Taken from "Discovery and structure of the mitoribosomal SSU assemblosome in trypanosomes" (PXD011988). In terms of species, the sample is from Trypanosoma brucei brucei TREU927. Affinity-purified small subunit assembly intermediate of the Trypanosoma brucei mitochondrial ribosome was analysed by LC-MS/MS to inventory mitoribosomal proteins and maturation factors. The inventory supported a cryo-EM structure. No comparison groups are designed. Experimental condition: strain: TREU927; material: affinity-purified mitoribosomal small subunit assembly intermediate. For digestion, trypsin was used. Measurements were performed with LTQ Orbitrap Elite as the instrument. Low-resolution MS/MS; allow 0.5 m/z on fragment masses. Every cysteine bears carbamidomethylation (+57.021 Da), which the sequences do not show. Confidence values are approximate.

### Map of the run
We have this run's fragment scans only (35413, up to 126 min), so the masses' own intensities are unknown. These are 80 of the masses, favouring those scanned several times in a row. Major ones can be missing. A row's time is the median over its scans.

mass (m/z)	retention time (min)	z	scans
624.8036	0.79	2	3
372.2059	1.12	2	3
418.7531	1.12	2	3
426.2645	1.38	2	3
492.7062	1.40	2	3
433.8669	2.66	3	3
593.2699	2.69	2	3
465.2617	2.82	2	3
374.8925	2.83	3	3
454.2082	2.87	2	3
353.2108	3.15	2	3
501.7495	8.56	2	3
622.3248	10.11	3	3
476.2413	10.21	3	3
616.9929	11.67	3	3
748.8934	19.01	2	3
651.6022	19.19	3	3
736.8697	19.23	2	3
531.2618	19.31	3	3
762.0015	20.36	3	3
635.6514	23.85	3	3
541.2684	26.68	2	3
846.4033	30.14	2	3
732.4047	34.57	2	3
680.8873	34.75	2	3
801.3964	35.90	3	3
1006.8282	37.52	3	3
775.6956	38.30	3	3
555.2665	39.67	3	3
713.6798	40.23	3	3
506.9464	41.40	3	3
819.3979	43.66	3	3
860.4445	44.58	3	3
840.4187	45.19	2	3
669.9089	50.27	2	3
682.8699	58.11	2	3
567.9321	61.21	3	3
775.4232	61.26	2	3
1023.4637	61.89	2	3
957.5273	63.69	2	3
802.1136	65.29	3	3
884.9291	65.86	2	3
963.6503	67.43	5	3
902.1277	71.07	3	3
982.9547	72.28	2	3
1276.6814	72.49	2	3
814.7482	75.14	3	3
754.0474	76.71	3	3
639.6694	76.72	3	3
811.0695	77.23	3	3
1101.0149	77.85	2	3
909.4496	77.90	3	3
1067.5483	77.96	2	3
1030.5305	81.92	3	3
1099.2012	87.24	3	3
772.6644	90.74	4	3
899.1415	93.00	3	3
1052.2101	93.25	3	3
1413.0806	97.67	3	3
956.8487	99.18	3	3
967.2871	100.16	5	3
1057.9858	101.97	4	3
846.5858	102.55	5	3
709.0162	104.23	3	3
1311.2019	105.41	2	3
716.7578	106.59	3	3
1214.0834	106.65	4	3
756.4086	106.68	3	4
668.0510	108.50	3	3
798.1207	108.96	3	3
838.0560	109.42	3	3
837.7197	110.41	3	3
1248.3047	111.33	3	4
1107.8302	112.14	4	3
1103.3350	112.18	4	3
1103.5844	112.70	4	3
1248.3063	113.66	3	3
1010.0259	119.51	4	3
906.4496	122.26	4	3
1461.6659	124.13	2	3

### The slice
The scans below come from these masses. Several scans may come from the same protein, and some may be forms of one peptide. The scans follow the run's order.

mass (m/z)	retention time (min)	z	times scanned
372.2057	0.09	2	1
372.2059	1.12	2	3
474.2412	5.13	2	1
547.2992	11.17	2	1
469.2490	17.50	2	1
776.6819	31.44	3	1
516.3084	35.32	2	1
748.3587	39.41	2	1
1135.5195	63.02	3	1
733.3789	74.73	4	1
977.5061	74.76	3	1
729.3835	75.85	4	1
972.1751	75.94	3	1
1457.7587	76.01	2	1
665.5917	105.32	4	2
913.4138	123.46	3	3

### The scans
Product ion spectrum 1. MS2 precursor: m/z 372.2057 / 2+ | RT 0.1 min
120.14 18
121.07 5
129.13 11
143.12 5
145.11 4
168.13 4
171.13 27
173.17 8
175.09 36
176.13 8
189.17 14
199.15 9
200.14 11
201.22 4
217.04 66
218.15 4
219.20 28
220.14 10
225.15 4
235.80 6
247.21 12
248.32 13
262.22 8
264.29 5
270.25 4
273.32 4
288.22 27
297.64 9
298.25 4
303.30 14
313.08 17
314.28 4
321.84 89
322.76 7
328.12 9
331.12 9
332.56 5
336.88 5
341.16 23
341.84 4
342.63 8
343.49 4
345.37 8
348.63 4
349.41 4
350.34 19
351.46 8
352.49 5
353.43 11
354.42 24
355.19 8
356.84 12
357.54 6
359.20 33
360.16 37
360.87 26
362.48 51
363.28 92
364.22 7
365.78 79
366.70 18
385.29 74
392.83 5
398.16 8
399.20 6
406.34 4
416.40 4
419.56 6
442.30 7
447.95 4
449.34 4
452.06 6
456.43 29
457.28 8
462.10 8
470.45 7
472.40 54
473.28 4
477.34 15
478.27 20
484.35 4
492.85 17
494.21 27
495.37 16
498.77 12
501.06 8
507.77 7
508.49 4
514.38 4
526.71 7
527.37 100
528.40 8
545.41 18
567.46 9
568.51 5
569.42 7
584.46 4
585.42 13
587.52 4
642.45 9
Fragment ions:
  527.37 y5
  363.28 prec-H2O^2
  321.84 y6^2
  385.29 y3
  217.04 b2
  175.09 y1
  359.20 b4
  456.43 y4
  288.22 y2 or b3
  341.16 b4-H2O
  189.17 a2
  199.15 b2-H2O
  642.45 y6
  457.28 y4 M+1
  528.40 y5 M+1
  569.42 b6
Plausible peptides:
- TDAAPIR [fairly confident, 95%]

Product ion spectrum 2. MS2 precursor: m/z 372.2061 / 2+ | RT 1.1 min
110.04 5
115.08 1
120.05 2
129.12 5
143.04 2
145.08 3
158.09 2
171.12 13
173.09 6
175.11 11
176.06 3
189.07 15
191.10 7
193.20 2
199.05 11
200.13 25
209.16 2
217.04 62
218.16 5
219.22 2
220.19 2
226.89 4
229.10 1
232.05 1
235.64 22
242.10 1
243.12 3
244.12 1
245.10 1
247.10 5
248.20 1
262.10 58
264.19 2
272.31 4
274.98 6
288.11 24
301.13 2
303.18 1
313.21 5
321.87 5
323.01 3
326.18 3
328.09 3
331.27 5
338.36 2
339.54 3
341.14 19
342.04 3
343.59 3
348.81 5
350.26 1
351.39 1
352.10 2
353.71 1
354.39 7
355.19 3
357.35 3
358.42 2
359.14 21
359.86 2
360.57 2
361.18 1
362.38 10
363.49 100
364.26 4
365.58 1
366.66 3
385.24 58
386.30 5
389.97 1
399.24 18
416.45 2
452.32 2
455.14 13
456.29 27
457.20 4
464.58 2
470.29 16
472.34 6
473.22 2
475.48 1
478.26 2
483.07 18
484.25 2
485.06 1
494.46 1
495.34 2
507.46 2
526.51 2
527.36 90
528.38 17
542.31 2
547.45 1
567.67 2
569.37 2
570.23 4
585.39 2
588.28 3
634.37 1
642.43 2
Same precursor as scan 1. Recurring here: scan 1's b2, b4, b6, y1, y3, y4 and y5.
Fragment ions:
  363.49 prec-H2O^2
  527.36 y5
  217.04 b2
  385.24 y3
  456.29 y4
  288.11 b3 or y2
  359.14 b4
  341.14 b4-H2O
  528.38 y5 M+1
  189.07 a2
  199.05 b2-H2O
  175.11 y1
  386.30 y3 M+1
  457.20 y4 M+1
  569.37 b6
Plausible peptides:
- TDAAPIR [confident, 99%]

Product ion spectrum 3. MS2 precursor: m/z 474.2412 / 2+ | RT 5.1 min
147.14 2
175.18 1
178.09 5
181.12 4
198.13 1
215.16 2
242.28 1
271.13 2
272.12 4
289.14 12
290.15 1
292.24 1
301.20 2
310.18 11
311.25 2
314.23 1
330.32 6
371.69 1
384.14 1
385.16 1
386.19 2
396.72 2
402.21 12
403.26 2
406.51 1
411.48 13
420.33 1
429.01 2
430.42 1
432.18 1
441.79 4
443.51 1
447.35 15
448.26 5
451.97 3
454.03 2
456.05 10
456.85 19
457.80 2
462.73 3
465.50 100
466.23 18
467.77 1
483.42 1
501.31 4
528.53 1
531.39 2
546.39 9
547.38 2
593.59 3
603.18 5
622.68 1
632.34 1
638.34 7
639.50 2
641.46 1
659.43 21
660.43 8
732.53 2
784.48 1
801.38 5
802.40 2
Fragment ions:
  465.50 prec-H2O^2
  659.43 y5
  466.23 prec-NH3^2
  447.35 y3
  402.21 b3
  289.14 b2
  310.18 y2
  546.39 y4
  660.43 y5 M+1
  638.34 b5
  330.32 y5^2
  801.38 b6
  448.26 y3 M+1
  272.12 b2-NH3
  501.31 b4
  547.38 y4 M+1
  639.50 b5 M+1
  147.14 y1
  271.13 b2-H2O
  403.26 b3 M+1
  802.40 b6 M+1
Plausible peptides:
- CQLVHYK [confident, 99%]

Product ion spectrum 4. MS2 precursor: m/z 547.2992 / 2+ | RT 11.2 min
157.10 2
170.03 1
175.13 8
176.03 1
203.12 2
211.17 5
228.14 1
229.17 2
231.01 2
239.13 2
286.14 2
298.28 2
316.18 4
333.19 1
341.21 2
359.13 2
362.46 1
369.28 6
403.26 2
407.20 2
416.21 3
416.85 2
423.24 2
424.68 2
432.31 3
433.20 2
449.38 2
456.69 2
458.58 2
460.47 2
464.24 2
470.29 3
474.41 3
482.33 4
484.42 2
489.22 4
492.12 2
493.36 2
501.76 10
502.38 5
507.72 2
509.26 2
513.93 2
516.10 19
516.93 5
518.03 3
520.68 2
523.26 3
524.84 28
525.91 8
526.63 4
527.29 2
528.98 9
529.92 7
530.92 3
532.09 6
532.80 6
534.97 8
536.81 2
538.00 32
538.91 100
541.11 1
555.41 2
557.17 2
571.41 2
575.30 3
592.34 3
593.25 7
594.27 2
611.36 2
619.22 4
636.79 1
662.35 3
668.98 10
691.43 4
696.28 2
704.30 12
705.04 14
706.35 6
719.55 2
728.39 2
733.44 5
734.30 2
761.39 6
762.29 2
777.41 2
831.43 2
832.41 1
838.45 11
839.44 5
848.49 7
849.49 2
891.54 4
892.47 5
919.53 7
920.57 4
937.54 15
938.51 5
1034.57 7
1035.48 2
Fragment ions:
  538.00 prec-H2O^2
  937.54 y8
  838.45 y7
  175.13 y1
  848.49 b7
  761.39 b6
  839.44 y7 M+1
  938.51 y8 M+1
  502.38 b4
  733.44 a6
  316.18 y3-NH3
  891.54 a8
  691.43 y6
  662.35 b5
  432.31 y4
  592.34 y5
  575.30 y5-NH3
  403.26 b3
  762.29 b6 M+1
  849.49 b7 M+1
Plausible peptides:
- RVFVCVSAR [confident, 99%]

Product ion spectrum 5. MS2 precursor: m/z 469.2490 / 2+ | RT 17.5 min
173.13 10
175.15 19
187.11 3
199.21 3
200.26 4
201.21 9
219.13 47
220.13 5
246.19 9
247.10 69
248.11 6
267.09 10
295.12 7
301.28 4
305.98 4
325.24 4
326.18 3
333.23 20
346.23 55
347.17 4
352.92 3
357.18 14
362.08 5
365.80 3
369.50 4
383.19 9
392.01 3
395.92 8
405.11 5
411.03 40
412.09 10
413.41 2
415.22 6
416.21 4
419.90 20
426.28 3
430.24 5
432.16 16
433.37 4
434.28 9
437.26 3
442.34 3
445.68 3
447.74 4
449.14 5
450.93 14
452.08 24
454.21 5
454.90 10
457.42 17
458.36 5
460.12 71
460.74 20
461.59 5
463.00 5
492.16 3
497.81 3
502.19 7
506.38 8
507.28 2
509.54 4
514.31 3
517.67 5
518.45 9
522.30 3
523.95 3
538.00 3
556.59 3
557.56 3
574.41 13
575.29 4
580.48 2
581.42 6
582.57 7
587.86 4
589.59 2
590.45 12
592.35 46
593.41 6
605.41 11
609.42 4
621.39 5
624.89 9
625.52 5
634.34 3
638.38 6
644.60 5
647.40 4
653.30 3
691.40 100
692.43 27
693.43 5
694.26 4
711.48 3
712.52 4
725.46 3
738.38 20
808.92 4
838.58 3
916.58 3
Relative to scan 4, the neutral mass is about 156.10 Da lighter. Shared peaks include scan 4's y1, y4, y5 and y6. Moved by the same mass: that scan's b3 to 247.10 (b2 here), b4 to 346.23 (b3 here), b5 to 506.38 (b4 here), b6 to 605.41 (b5 here), b7 to 692.43 (b6 here).
Fragment ions:
  691.40 y6
  460.12 prec-H2O^2
  247.10 b2
  346.23 b3
  219.13 a2
  592.35 y5
  692.43 b6
  419.90 y7^2
  333.23 y3
  175.15 y1
  432.16 y4
  574.41 y5-H2O
  605.41 b5
  246.19 y2
  506.38 b4
  593.41 y5 M+1
  415.22 y4-NH3
  693.43 b6 M+1
  507.28 b4 M+1
Plausible peptides:
- VFVCVSAR [confident, 99%]

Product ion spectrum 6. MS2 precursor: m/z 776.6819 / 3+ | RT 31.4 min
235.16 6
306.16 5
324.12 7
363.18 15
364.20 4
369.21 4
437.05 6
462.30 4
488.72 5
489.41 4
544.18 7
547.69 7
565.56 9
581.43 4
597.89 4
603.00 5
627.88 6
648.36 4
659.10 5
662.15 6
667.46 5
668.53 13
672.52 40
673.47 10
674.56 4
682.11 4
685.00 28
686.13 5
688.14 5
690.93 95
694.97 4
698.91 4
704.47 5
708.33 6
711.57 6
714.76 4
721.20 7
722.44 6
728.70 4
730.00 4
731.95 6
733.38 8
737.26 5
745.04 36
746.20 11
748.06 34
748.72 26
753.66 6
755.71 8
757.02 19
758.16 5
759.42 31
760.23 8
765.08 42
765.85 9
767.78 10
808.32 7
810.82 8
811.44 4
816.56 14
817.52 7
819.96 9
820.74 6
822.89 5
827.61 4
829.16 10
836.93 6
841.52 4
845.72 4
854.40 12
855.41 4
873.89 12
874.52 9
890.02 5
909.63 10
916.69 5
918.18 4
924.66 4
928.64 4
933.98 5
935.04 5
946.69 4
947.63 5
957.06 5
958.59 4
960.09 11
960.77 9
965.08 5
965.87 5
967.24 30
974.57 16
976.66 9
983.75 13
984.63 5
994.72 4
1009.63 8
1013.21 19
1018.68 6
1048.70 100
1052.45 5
Fragment ions: none
Plausible peptides: not identified

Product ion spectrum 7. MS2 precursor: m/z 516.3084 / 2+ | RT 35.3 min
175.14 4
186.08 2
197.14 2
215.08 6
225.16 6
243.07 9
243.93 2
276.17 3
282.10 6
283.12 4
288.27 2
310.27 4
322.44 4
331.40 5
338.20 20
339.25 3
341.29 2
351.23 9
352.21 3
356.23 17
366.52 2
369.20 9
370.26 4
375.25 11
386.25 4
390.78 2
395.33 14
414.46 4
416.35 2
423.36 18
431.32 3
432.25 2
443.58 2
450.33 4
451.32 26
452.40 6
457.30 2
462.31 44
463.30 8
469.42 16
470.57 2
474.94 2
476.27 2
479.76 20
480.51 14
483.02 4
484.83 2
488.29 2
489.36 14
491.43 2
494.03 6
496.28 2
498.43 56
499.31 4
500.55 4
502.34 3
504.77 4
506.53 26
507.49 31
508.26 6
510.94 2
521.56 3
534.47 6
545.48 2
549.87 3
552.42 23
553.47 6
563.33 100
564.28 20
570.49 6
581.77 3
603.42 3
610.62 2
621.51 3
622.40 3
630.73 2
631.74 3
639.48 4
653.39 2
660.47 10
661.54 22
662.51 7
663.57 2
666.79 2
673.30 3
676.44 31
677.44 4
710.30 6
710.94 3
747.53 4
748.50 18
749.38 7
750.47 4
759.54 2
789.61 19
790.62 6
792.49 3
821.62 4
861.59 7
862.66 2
Fragment ions:
  563.33 y5
  462.31 y4
  676.44 y6
  507.49 prec-H2O^2
  451.32 b4-H2O
  552.42 b5-H2O
  564.28 y5 M+1
  338.20 b3-H2O
  789.61 y7
  356.23 b3
  469.42 b4
  395.33 y7^2
  375.25 y3
  243.07 b2
  463.30 y4 M+1
  225.16 b2-H2O
  215.08 a2
  452.40 b4-H2O M+1
  790.62 y7 M+1
  553.47 b5-H2O M+1
  639.48 b6-H2O
  175.14 y1
  677.44 y6 M+1
  470.57 b4 M+1
  288.27 y2
Plausible peptides:
- ELLLTSSLR [confident, 99%]

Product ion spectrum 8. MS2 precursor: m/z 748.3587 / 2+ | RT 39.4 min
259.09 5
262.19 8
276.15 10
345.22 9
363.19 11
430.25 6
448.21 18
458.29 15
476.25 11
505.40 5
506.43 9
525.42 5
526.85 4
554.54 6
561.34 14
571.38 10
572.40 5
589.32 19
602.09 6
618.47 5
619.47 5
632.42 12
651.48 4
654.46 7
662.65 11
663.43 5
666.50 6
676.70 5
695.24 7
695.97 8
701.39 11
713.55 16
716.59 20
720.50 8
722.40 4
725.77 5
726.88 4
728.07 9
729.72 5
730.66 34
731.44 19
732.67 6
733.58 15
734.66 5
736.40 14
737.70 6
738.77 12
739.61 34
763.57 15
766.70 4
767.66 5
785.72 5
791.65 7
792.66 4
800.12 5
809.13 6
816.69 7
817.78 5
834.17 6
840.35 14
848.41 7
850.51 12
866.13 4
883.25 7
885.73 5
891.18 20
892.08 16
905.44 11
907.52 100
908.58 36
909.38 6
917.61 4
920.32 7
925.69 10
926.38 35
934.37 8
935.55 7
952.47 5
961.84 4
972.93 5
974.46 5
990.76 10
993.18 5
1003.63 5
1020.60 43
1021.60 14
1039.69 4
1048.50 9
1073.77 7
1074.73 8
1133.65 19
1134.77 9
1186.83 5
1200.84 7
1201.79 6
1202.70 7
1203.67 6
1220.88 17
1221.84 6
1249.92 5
Fragment ions:
  907.52 y9
  1020.60 y10
  908.58 y9 M+1
  739.61 prec-H2O^2
  589.32 b5
  1133.65 y11
  448.21 y4
  458.29 b4-H2O
  763.57 y7
  733.58 b7
  1021.60 y10 M+1
  561.34 y5
  850.51 y8
  632.42 y6
  476.25 b4
  363.19 b3
  571.38 b5-H2O
  276.15 b2
  1048.50 b10
  1134.77 y11 M+1
  345.22 b3-H2O
  262.19 y2
  935.55 b9
  1202.70 y12-H2O
  430.25 y4-H2O
  618.47 a6
  1003.63 y10-NH3
  734.66 b7 M+1
  259.09 b2-NH3
  917.61 b9-H2O
Plausible peptides:
- M(+15.99)QSLIGSMALGEDK [confident, 99%]

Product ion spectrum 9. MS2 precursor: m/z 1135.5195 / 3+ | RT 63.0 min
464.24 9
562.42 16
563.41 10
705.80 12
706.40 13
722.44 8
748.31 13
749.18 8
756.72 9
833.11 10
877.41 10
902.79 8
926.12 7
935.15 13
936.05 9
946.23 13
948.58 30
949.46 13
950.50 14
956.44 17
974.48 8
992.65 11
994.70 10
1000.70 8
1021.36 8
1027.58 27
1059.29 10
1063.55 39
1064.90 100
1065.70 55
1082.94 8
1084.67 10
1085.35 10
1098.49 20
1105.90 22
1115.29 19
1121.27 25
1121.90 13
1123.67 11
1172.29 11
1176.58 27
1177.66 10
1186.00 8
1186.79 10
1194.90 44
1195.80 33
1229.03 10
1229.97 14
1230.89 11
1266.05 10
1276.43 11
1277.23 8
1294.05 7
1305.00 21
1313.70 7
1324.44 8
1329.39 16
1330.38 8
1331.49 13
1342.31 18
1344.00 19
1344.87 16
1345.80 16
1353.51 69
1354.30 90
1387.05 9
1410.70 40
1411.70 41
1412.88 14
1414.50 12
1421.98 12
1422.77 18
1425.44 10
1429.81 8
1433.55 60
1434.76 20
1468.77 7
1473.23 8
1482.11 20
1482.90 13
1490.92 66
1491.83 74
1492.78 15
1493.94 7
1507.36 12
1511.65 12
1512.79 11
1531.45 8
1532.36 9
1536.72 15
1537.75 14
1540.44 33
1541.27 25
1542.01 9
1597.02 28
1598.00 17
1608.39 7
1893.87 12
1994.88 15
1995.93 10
Fragment ions: none
Plausible peptides: no reliable match

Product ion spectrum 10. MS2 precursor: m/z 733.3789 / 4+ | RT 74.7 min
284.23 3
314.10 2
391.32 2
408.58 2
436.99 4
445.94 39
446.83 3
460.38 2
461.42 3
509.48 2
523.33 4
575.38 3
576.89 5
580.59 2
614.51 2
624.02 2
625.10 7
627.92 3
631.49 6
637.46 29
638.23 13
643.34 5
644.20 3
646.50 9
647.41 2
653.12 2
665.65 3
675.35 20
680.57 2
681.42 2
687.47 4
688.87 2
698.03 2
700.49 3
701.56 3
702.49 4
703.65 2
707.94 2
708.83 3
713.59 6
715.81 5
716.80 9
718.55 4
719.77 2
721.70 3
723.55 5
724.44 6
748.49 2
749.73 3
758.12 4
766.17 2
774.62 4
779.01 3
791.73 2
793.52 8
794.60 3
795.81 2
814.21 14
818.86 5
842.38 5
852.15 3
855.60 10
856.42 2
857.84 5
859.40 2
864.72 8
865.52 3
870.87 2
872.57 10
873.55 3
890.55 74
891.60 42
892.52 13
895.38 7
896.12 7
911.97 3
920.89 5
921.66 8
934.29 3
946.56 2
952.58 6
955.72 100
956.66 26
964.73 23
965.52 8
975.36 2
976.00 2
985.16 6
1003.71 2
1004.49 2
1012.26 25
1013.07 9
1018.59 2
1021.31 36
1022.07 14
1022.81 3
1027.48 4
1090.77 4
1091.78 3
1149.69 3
Fragment ions:
  955.72 b17-H2O^2
  890.55 y8
  891.60 y8 M+1
  445.94 y8^2
  1021.31 b18^2
  1012.26 b18-H2O^2
  964.73 b17^2
  814.21 b14^2
  855.60 b15-H2O^2
  872.57 y8-H2O
  646.50 y6
  864.72 b15^2
  793.52 y7
  1090.77 y10
  794.60 y7 M+1
  1091.78 y10 M+1
  460.38 y4
  647.41 y6 M+1
  1003.71 y9
Plausible peptides:
- GM(+15.99)QHSDLAYLDHLETLSLPFSVVLTK [confident, 98%]

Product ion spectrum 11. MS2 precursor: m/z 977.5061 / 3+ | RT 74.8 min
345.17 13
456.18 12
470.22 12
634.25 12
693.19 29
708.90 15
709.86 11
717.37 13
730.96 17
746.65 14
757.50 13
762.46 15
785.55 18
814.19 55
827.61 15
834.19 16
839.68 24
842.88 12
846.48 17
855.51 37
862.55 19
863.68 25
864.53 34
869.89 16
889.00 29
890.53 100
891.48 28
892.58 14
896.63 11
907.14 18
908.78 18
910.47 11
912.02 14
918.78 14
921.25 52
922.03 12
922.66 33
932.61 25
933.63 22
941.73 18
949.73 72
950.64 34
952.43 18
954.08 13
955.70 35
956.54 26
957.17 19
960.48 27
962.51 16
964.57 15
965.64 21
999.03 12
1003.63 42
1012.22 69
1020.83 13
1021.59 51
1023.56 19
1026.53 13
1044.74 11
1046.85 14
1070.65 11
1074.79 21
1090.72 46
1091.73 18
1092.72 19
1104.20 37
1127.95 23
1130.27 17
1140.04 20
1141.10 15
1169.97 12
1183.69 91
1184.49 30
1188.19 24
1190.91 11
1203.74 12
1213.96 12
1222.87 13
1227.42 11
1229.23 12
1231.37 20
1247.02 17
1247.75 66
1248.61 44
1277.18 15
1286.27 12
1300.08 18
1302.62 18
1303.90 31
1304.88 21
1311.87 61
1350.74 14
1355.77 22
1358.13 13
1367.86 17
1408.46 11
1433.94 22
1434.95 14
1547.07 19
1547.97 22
The same neutral mass as scan 10, in a different charge state and at about the same time. Recurring here: that scan's b14^2, b15^2, b17^2, y8, y9 and y10.
Fragment ions:
  890.53 y8
  1012.22 b18-H2O^2
  1247.75 b11
  814.19 b14^2
  921.25 b16^2
  1090.72 y10
  1248.61 b11 M+1
  1003.63 y9
  855.51 b15-H2O^2
  955.70 b17-H2O^2
  864.53 b15^2
  891.48 y8 M+1
  1433.94 y13
  1547.97 y14 M+1
  1231.37 y22^2
  1547.07 y14
  1091.73 y10 M+1
  1300.08 y23^2
  1130.27 y20^2
  964.57 b17^2
  1434.95 y13 M+1
  717.37 y13^2
  842.88 y15^2
  1203.74 y11
  470.22 b4
Plausible peptides:
- GM(+15.99)QHSDLAYLDHLETLSLPFSVVLTK [confident, 99%]

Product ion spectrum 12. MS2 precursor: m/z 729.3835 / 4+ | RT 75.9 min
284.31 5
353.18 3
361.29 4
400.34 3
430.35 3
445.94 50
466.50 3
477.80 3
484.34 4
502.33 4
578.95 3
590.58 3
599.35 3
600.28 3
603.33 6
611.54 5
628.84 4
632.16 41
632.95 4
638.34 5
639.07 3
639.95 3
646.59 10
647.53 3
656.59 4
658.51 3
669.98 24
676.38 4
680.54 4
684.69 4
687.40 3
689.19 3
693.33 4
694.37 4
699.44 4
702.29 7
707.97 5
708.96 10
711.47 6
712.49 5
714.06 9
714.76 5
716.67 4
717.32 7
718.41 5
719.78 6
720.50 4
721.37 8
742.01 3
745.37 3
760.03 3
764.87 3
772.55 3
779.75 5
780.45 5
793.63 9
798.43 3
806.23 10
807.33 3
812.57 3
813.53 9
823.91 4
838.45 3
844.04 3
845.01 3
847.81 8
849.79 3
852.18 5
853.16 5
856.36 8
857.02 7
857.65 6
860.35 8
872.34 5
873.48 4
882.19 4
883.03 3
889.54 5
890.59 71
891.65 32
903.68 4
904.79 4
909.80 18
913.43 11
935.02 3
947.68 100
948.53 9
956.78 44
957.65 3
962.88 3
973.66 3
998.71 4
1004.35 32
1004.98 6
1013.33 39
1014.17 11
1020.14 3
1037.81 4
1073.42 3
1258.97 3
Relative to scan 10, the neutral mass is about 15.98 Da lighter. The peaks in common include that scan's y6, y7, y8 and y8^2. Shifted by that mass, divided by the ion's charge: that scan's b14^2 to 806.23, b15^2 to 856.36, b18^2 to 1013.33.
Fragment ions:
  890.59 y8
  445.94 y8^2
  956.78 y17^2 or b17^2
  1013.33 b18^2
  891.65 y8 M+1
  1004.35 b18-H2O^2
  669.98 b18-H2O^3
  909.80 y24^3
  913.43 b16^2
  646.59 y6
  806.23 b14^2
  793.63 y7
  856.36 b15^2
  361.29 y3
  647.53 y6 M+1
Plausible peptides:
- GMQHSDLAYLDHLETLSLPFSVVLTK [confident, 99%]

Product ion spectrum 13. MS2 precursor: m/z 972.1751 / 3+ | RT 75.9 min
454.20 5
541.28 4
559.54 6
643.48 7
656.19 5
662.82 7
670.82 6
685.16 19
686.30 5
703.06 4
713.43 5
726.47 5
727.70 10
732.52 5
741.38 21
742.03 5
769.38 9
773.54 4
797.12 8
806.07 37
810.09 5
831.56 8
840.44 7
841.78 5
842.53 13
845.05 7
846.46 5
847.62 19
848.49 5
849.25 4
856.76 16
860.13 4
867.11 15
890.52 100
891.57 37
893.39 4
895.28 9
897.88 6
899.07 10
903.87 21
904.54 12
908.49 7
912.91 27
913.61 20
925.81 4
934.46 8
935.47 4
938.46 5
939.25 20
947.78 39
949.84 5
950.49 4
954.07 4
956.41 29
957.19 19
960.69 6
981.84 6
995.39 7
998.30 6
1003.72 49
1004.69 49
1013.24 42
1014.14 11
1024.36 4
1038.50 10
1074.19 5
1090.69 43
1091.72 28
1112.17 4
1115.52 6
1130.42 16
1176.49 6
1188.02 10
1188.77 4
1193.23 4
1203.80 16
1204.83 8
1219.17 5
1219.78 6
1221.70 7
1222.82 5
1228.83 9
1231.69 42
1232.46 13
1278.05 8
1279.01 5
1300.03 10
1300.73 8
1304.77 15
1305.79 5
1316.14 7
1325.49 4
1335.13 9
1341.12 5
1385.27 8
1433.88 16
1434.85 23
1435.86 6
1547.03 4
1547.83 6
Same neutral mass as scan 12, at another charge and at about the same time. Recurring here: that scan's b14^2, b15^2, b18^2 and y8.
Fragment ions:
  890.52 y8
  1003.72 y9
  1090.69 y10
  1013.24 b18^2
  891.57 y8 M+1
  806.07 b14^2
  956.41 b17^2 or y17^2
  1091.72 y10 M+1
  912.91 b16^2
  741.38 b13^2 or a7
  685.16 b12^2
  847.62 b15-H2O^2
  856.76 b15^2
  1203.80 y11
  1130.42 y20^2
  1433.88 y13
  867.11 y23^3
  1304.77 y12
  842.53 y15^2
  1038.50 y18^2
  1300.03 y23^2
  1188.02 y21^2
  769.38 b7
  1204.83 y11 M+1
  840.44 b8
  559.54 y5
  1305.79 y12 M+1
  454.20 b4
  541.28 b5
  1547.03 y14
Plausible peptides:
- GMQHSDLAYLDHLETLSLPFSVVLTK [confident, 99%]

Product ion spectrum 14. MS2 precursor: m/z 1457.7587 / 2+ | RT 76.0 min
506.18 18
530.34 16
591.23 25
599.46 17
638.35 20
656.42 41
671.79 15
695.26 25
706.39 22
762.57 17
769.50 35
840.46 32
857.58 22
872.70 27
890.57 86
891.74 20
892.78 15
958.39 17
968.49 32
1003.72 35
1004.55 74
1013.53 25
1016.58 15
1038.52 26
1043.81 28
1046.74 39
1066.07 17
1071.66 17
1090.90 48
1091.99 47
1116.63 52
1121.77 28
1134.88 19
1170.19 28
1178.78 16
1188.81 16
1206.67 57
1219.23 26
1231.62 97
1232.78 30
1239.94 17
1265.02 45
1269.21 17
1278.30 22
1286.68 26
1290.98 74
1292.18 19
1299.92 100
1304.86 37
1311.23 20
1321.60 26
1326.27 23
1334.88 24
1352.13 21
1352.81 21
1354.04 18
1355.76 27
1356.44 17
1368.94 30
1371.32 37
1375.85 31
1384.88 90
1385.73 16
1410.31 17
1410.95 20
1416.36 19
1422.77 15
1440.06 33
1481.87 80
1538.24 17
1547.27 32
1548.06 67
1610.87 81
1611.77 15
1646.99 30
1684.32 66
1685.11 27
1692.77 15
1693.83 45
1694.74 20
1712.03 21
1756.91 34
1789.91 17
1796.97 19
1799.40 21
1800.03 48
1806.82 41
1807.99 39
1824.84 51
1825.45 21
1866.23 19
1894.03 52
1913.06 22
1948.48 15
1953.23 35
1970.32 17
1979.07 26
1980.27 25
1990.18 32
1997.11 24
The same neutral mass as scan 13, in a different charge state and at about the same time. Recurring here: that scan's b8, y8, y9, y10, y12, y14, y18^2 and y23^2.
Fragment ions:
  1299.92 y23^2
  1231.62 b11
  1384.88 b25^2
  890.57 y8
  1610.87 b14
  1481.87 b13
  1684.32 y15
  1894.03 b17-H2O
  1116.63 b10
  1824.84 b16
  1090.90 y10
  656.42 b6
  1304.86 y12
  769.50 b7
  1003.72 y9
  840.46 b8
  1547.27 y14
  1232.78 b11 M+1
  1368.94 b12
  872.70 y8-H2O
  1038.52 y18^2
  1712.03 b15
  638.35 b6-H2O
  891.74 y8 M+1
  1178.78 b21^2 or y21-H2O^2
  1611.77 b14 M+1
Plausible peptides:
- GMQHSDLAYLDHLETLSLPFSVVLTK [confident, 99%]

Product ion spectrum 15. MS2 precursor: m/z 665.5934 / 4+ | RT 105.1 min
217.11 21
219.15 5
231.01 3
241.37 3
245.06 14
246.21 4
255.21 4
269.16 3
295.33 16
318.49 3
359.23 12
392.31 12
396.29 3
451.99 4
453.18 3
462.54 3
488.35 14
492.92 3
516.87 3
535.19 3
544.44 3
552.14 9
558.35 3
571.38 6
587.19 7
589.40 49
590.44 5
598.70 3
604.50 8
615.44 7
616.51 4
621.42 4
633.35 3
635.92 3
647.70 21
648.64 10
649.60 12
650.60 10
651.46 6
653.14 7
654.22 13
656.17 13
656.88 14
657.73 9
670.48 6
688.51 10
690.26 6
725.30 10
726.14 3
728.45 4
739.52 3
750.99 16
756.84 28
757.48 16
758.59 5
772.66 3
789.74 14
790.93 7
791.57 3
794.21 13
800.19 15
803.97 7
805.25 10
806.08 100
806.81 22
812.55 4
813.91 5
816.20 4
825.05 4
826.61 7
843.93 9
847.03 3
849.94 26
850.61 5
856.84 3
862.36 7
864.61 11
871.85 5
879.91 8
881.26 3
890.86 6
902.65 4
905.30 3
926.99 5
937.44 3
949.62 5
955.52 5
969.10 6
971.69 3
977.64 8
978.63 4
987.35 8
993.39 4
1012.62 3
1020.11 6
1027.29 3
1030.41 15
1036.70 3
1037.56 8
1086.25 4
Fragment ions:
  1030.41 y10
  794.21 y16^2
  879.91 b17^2
Plausible peptides:
- FLIDNGADINARNASGETPLMVAAAK [doubtful, 25%]

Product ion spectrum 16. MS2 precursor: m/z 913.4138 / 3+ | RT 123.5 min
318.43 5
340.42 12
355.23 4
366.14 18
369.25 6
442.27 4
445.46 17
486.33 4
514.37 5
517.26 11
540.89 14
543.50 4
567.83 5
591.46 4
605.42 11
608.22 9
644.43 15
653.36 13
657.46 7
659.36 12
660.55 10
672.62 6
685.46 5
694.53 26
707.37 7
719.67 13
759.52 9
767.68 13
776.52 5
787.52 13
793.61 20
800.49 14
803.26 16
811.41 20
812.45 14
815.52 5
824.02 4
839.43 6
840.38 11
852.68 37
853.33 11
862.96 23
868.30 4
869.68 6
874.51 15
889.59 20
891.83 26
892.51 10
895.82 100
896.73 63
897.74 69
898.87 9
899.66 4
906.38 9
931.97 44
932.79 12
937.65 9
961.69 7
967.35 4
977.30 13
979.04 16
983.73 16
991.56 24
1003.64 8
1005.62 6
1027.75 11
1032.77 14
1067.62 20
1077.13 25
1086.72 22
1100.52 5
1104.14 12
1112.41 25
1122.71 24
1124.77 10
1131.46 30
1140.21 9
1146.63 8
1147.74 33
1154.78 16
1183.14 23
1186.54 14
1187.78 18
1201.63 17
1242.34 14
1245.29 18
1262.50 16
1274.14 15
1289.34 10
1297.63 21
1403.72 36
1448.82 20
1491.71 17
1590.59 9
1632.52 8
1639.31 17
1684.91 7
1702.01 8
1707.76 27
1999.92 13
Fragment ions: none
Plausible peptides: no reliable match

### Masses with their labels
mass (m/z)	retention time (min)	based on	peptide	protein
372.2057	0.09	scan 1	TDAAPIR	Tb08.26A17.870
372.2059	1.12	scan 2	TDAAPIR	Tb08.26A17.870
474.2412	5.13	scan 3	CQLVHYK	Tb08.26A17.870
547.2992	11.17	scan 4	RVFVCVSAR	Tb08.26A17.870
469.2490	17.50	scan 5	VFVCVSAR	Tb08.26A17.870
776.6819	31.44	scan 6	unknown	-
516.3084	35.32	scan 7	ELLLTSSLR	Tb08.26A17.870
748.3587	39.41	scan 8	M(+15.99)QSLIGSMALGEDK	Tb08.26A17.870
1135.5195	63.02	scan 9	unknown	-
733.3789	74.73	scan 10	GM(+15.99)QHSDLAYLDHLETLSLPFSVVLTK	Tb08.26A17.870
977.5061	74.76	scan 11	GM(+15.99)QHSDLAYLDHLETLSLPFSVVLTK	Tb08.26A17.870
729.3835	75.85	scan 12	GMQHSDLAYLDHLETLSLPFSVVLTK	Tb08.26A17.870
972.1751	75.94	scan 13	GMQHSDLAYLDHLETLSLPFSVVLTK	Tb08.26A17.870
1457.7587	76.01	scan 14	GMQHSDLAYLDHLETLSLPFSVVLTK	Tb08.26A17.870
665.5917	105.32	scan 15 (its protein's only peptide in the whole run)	FLIDNGADINARNASGETPLMVAAAK (only a guess)	Palmitoyltransferase (Q38EI3), if the peptide is right (rests on one peptide)
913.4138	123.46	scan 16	unknown	-

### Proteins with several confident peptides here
- Scans 1, 2, 3, 4, 5, 7, 8, 10, 11, 12, 13 and 14: 7 peptides of G domain-containing protein (Tb08.26A17.870, Q57XB3). These scans cover residues 375-416, 427-433, 437-445 and 452-465 of its 477 residues.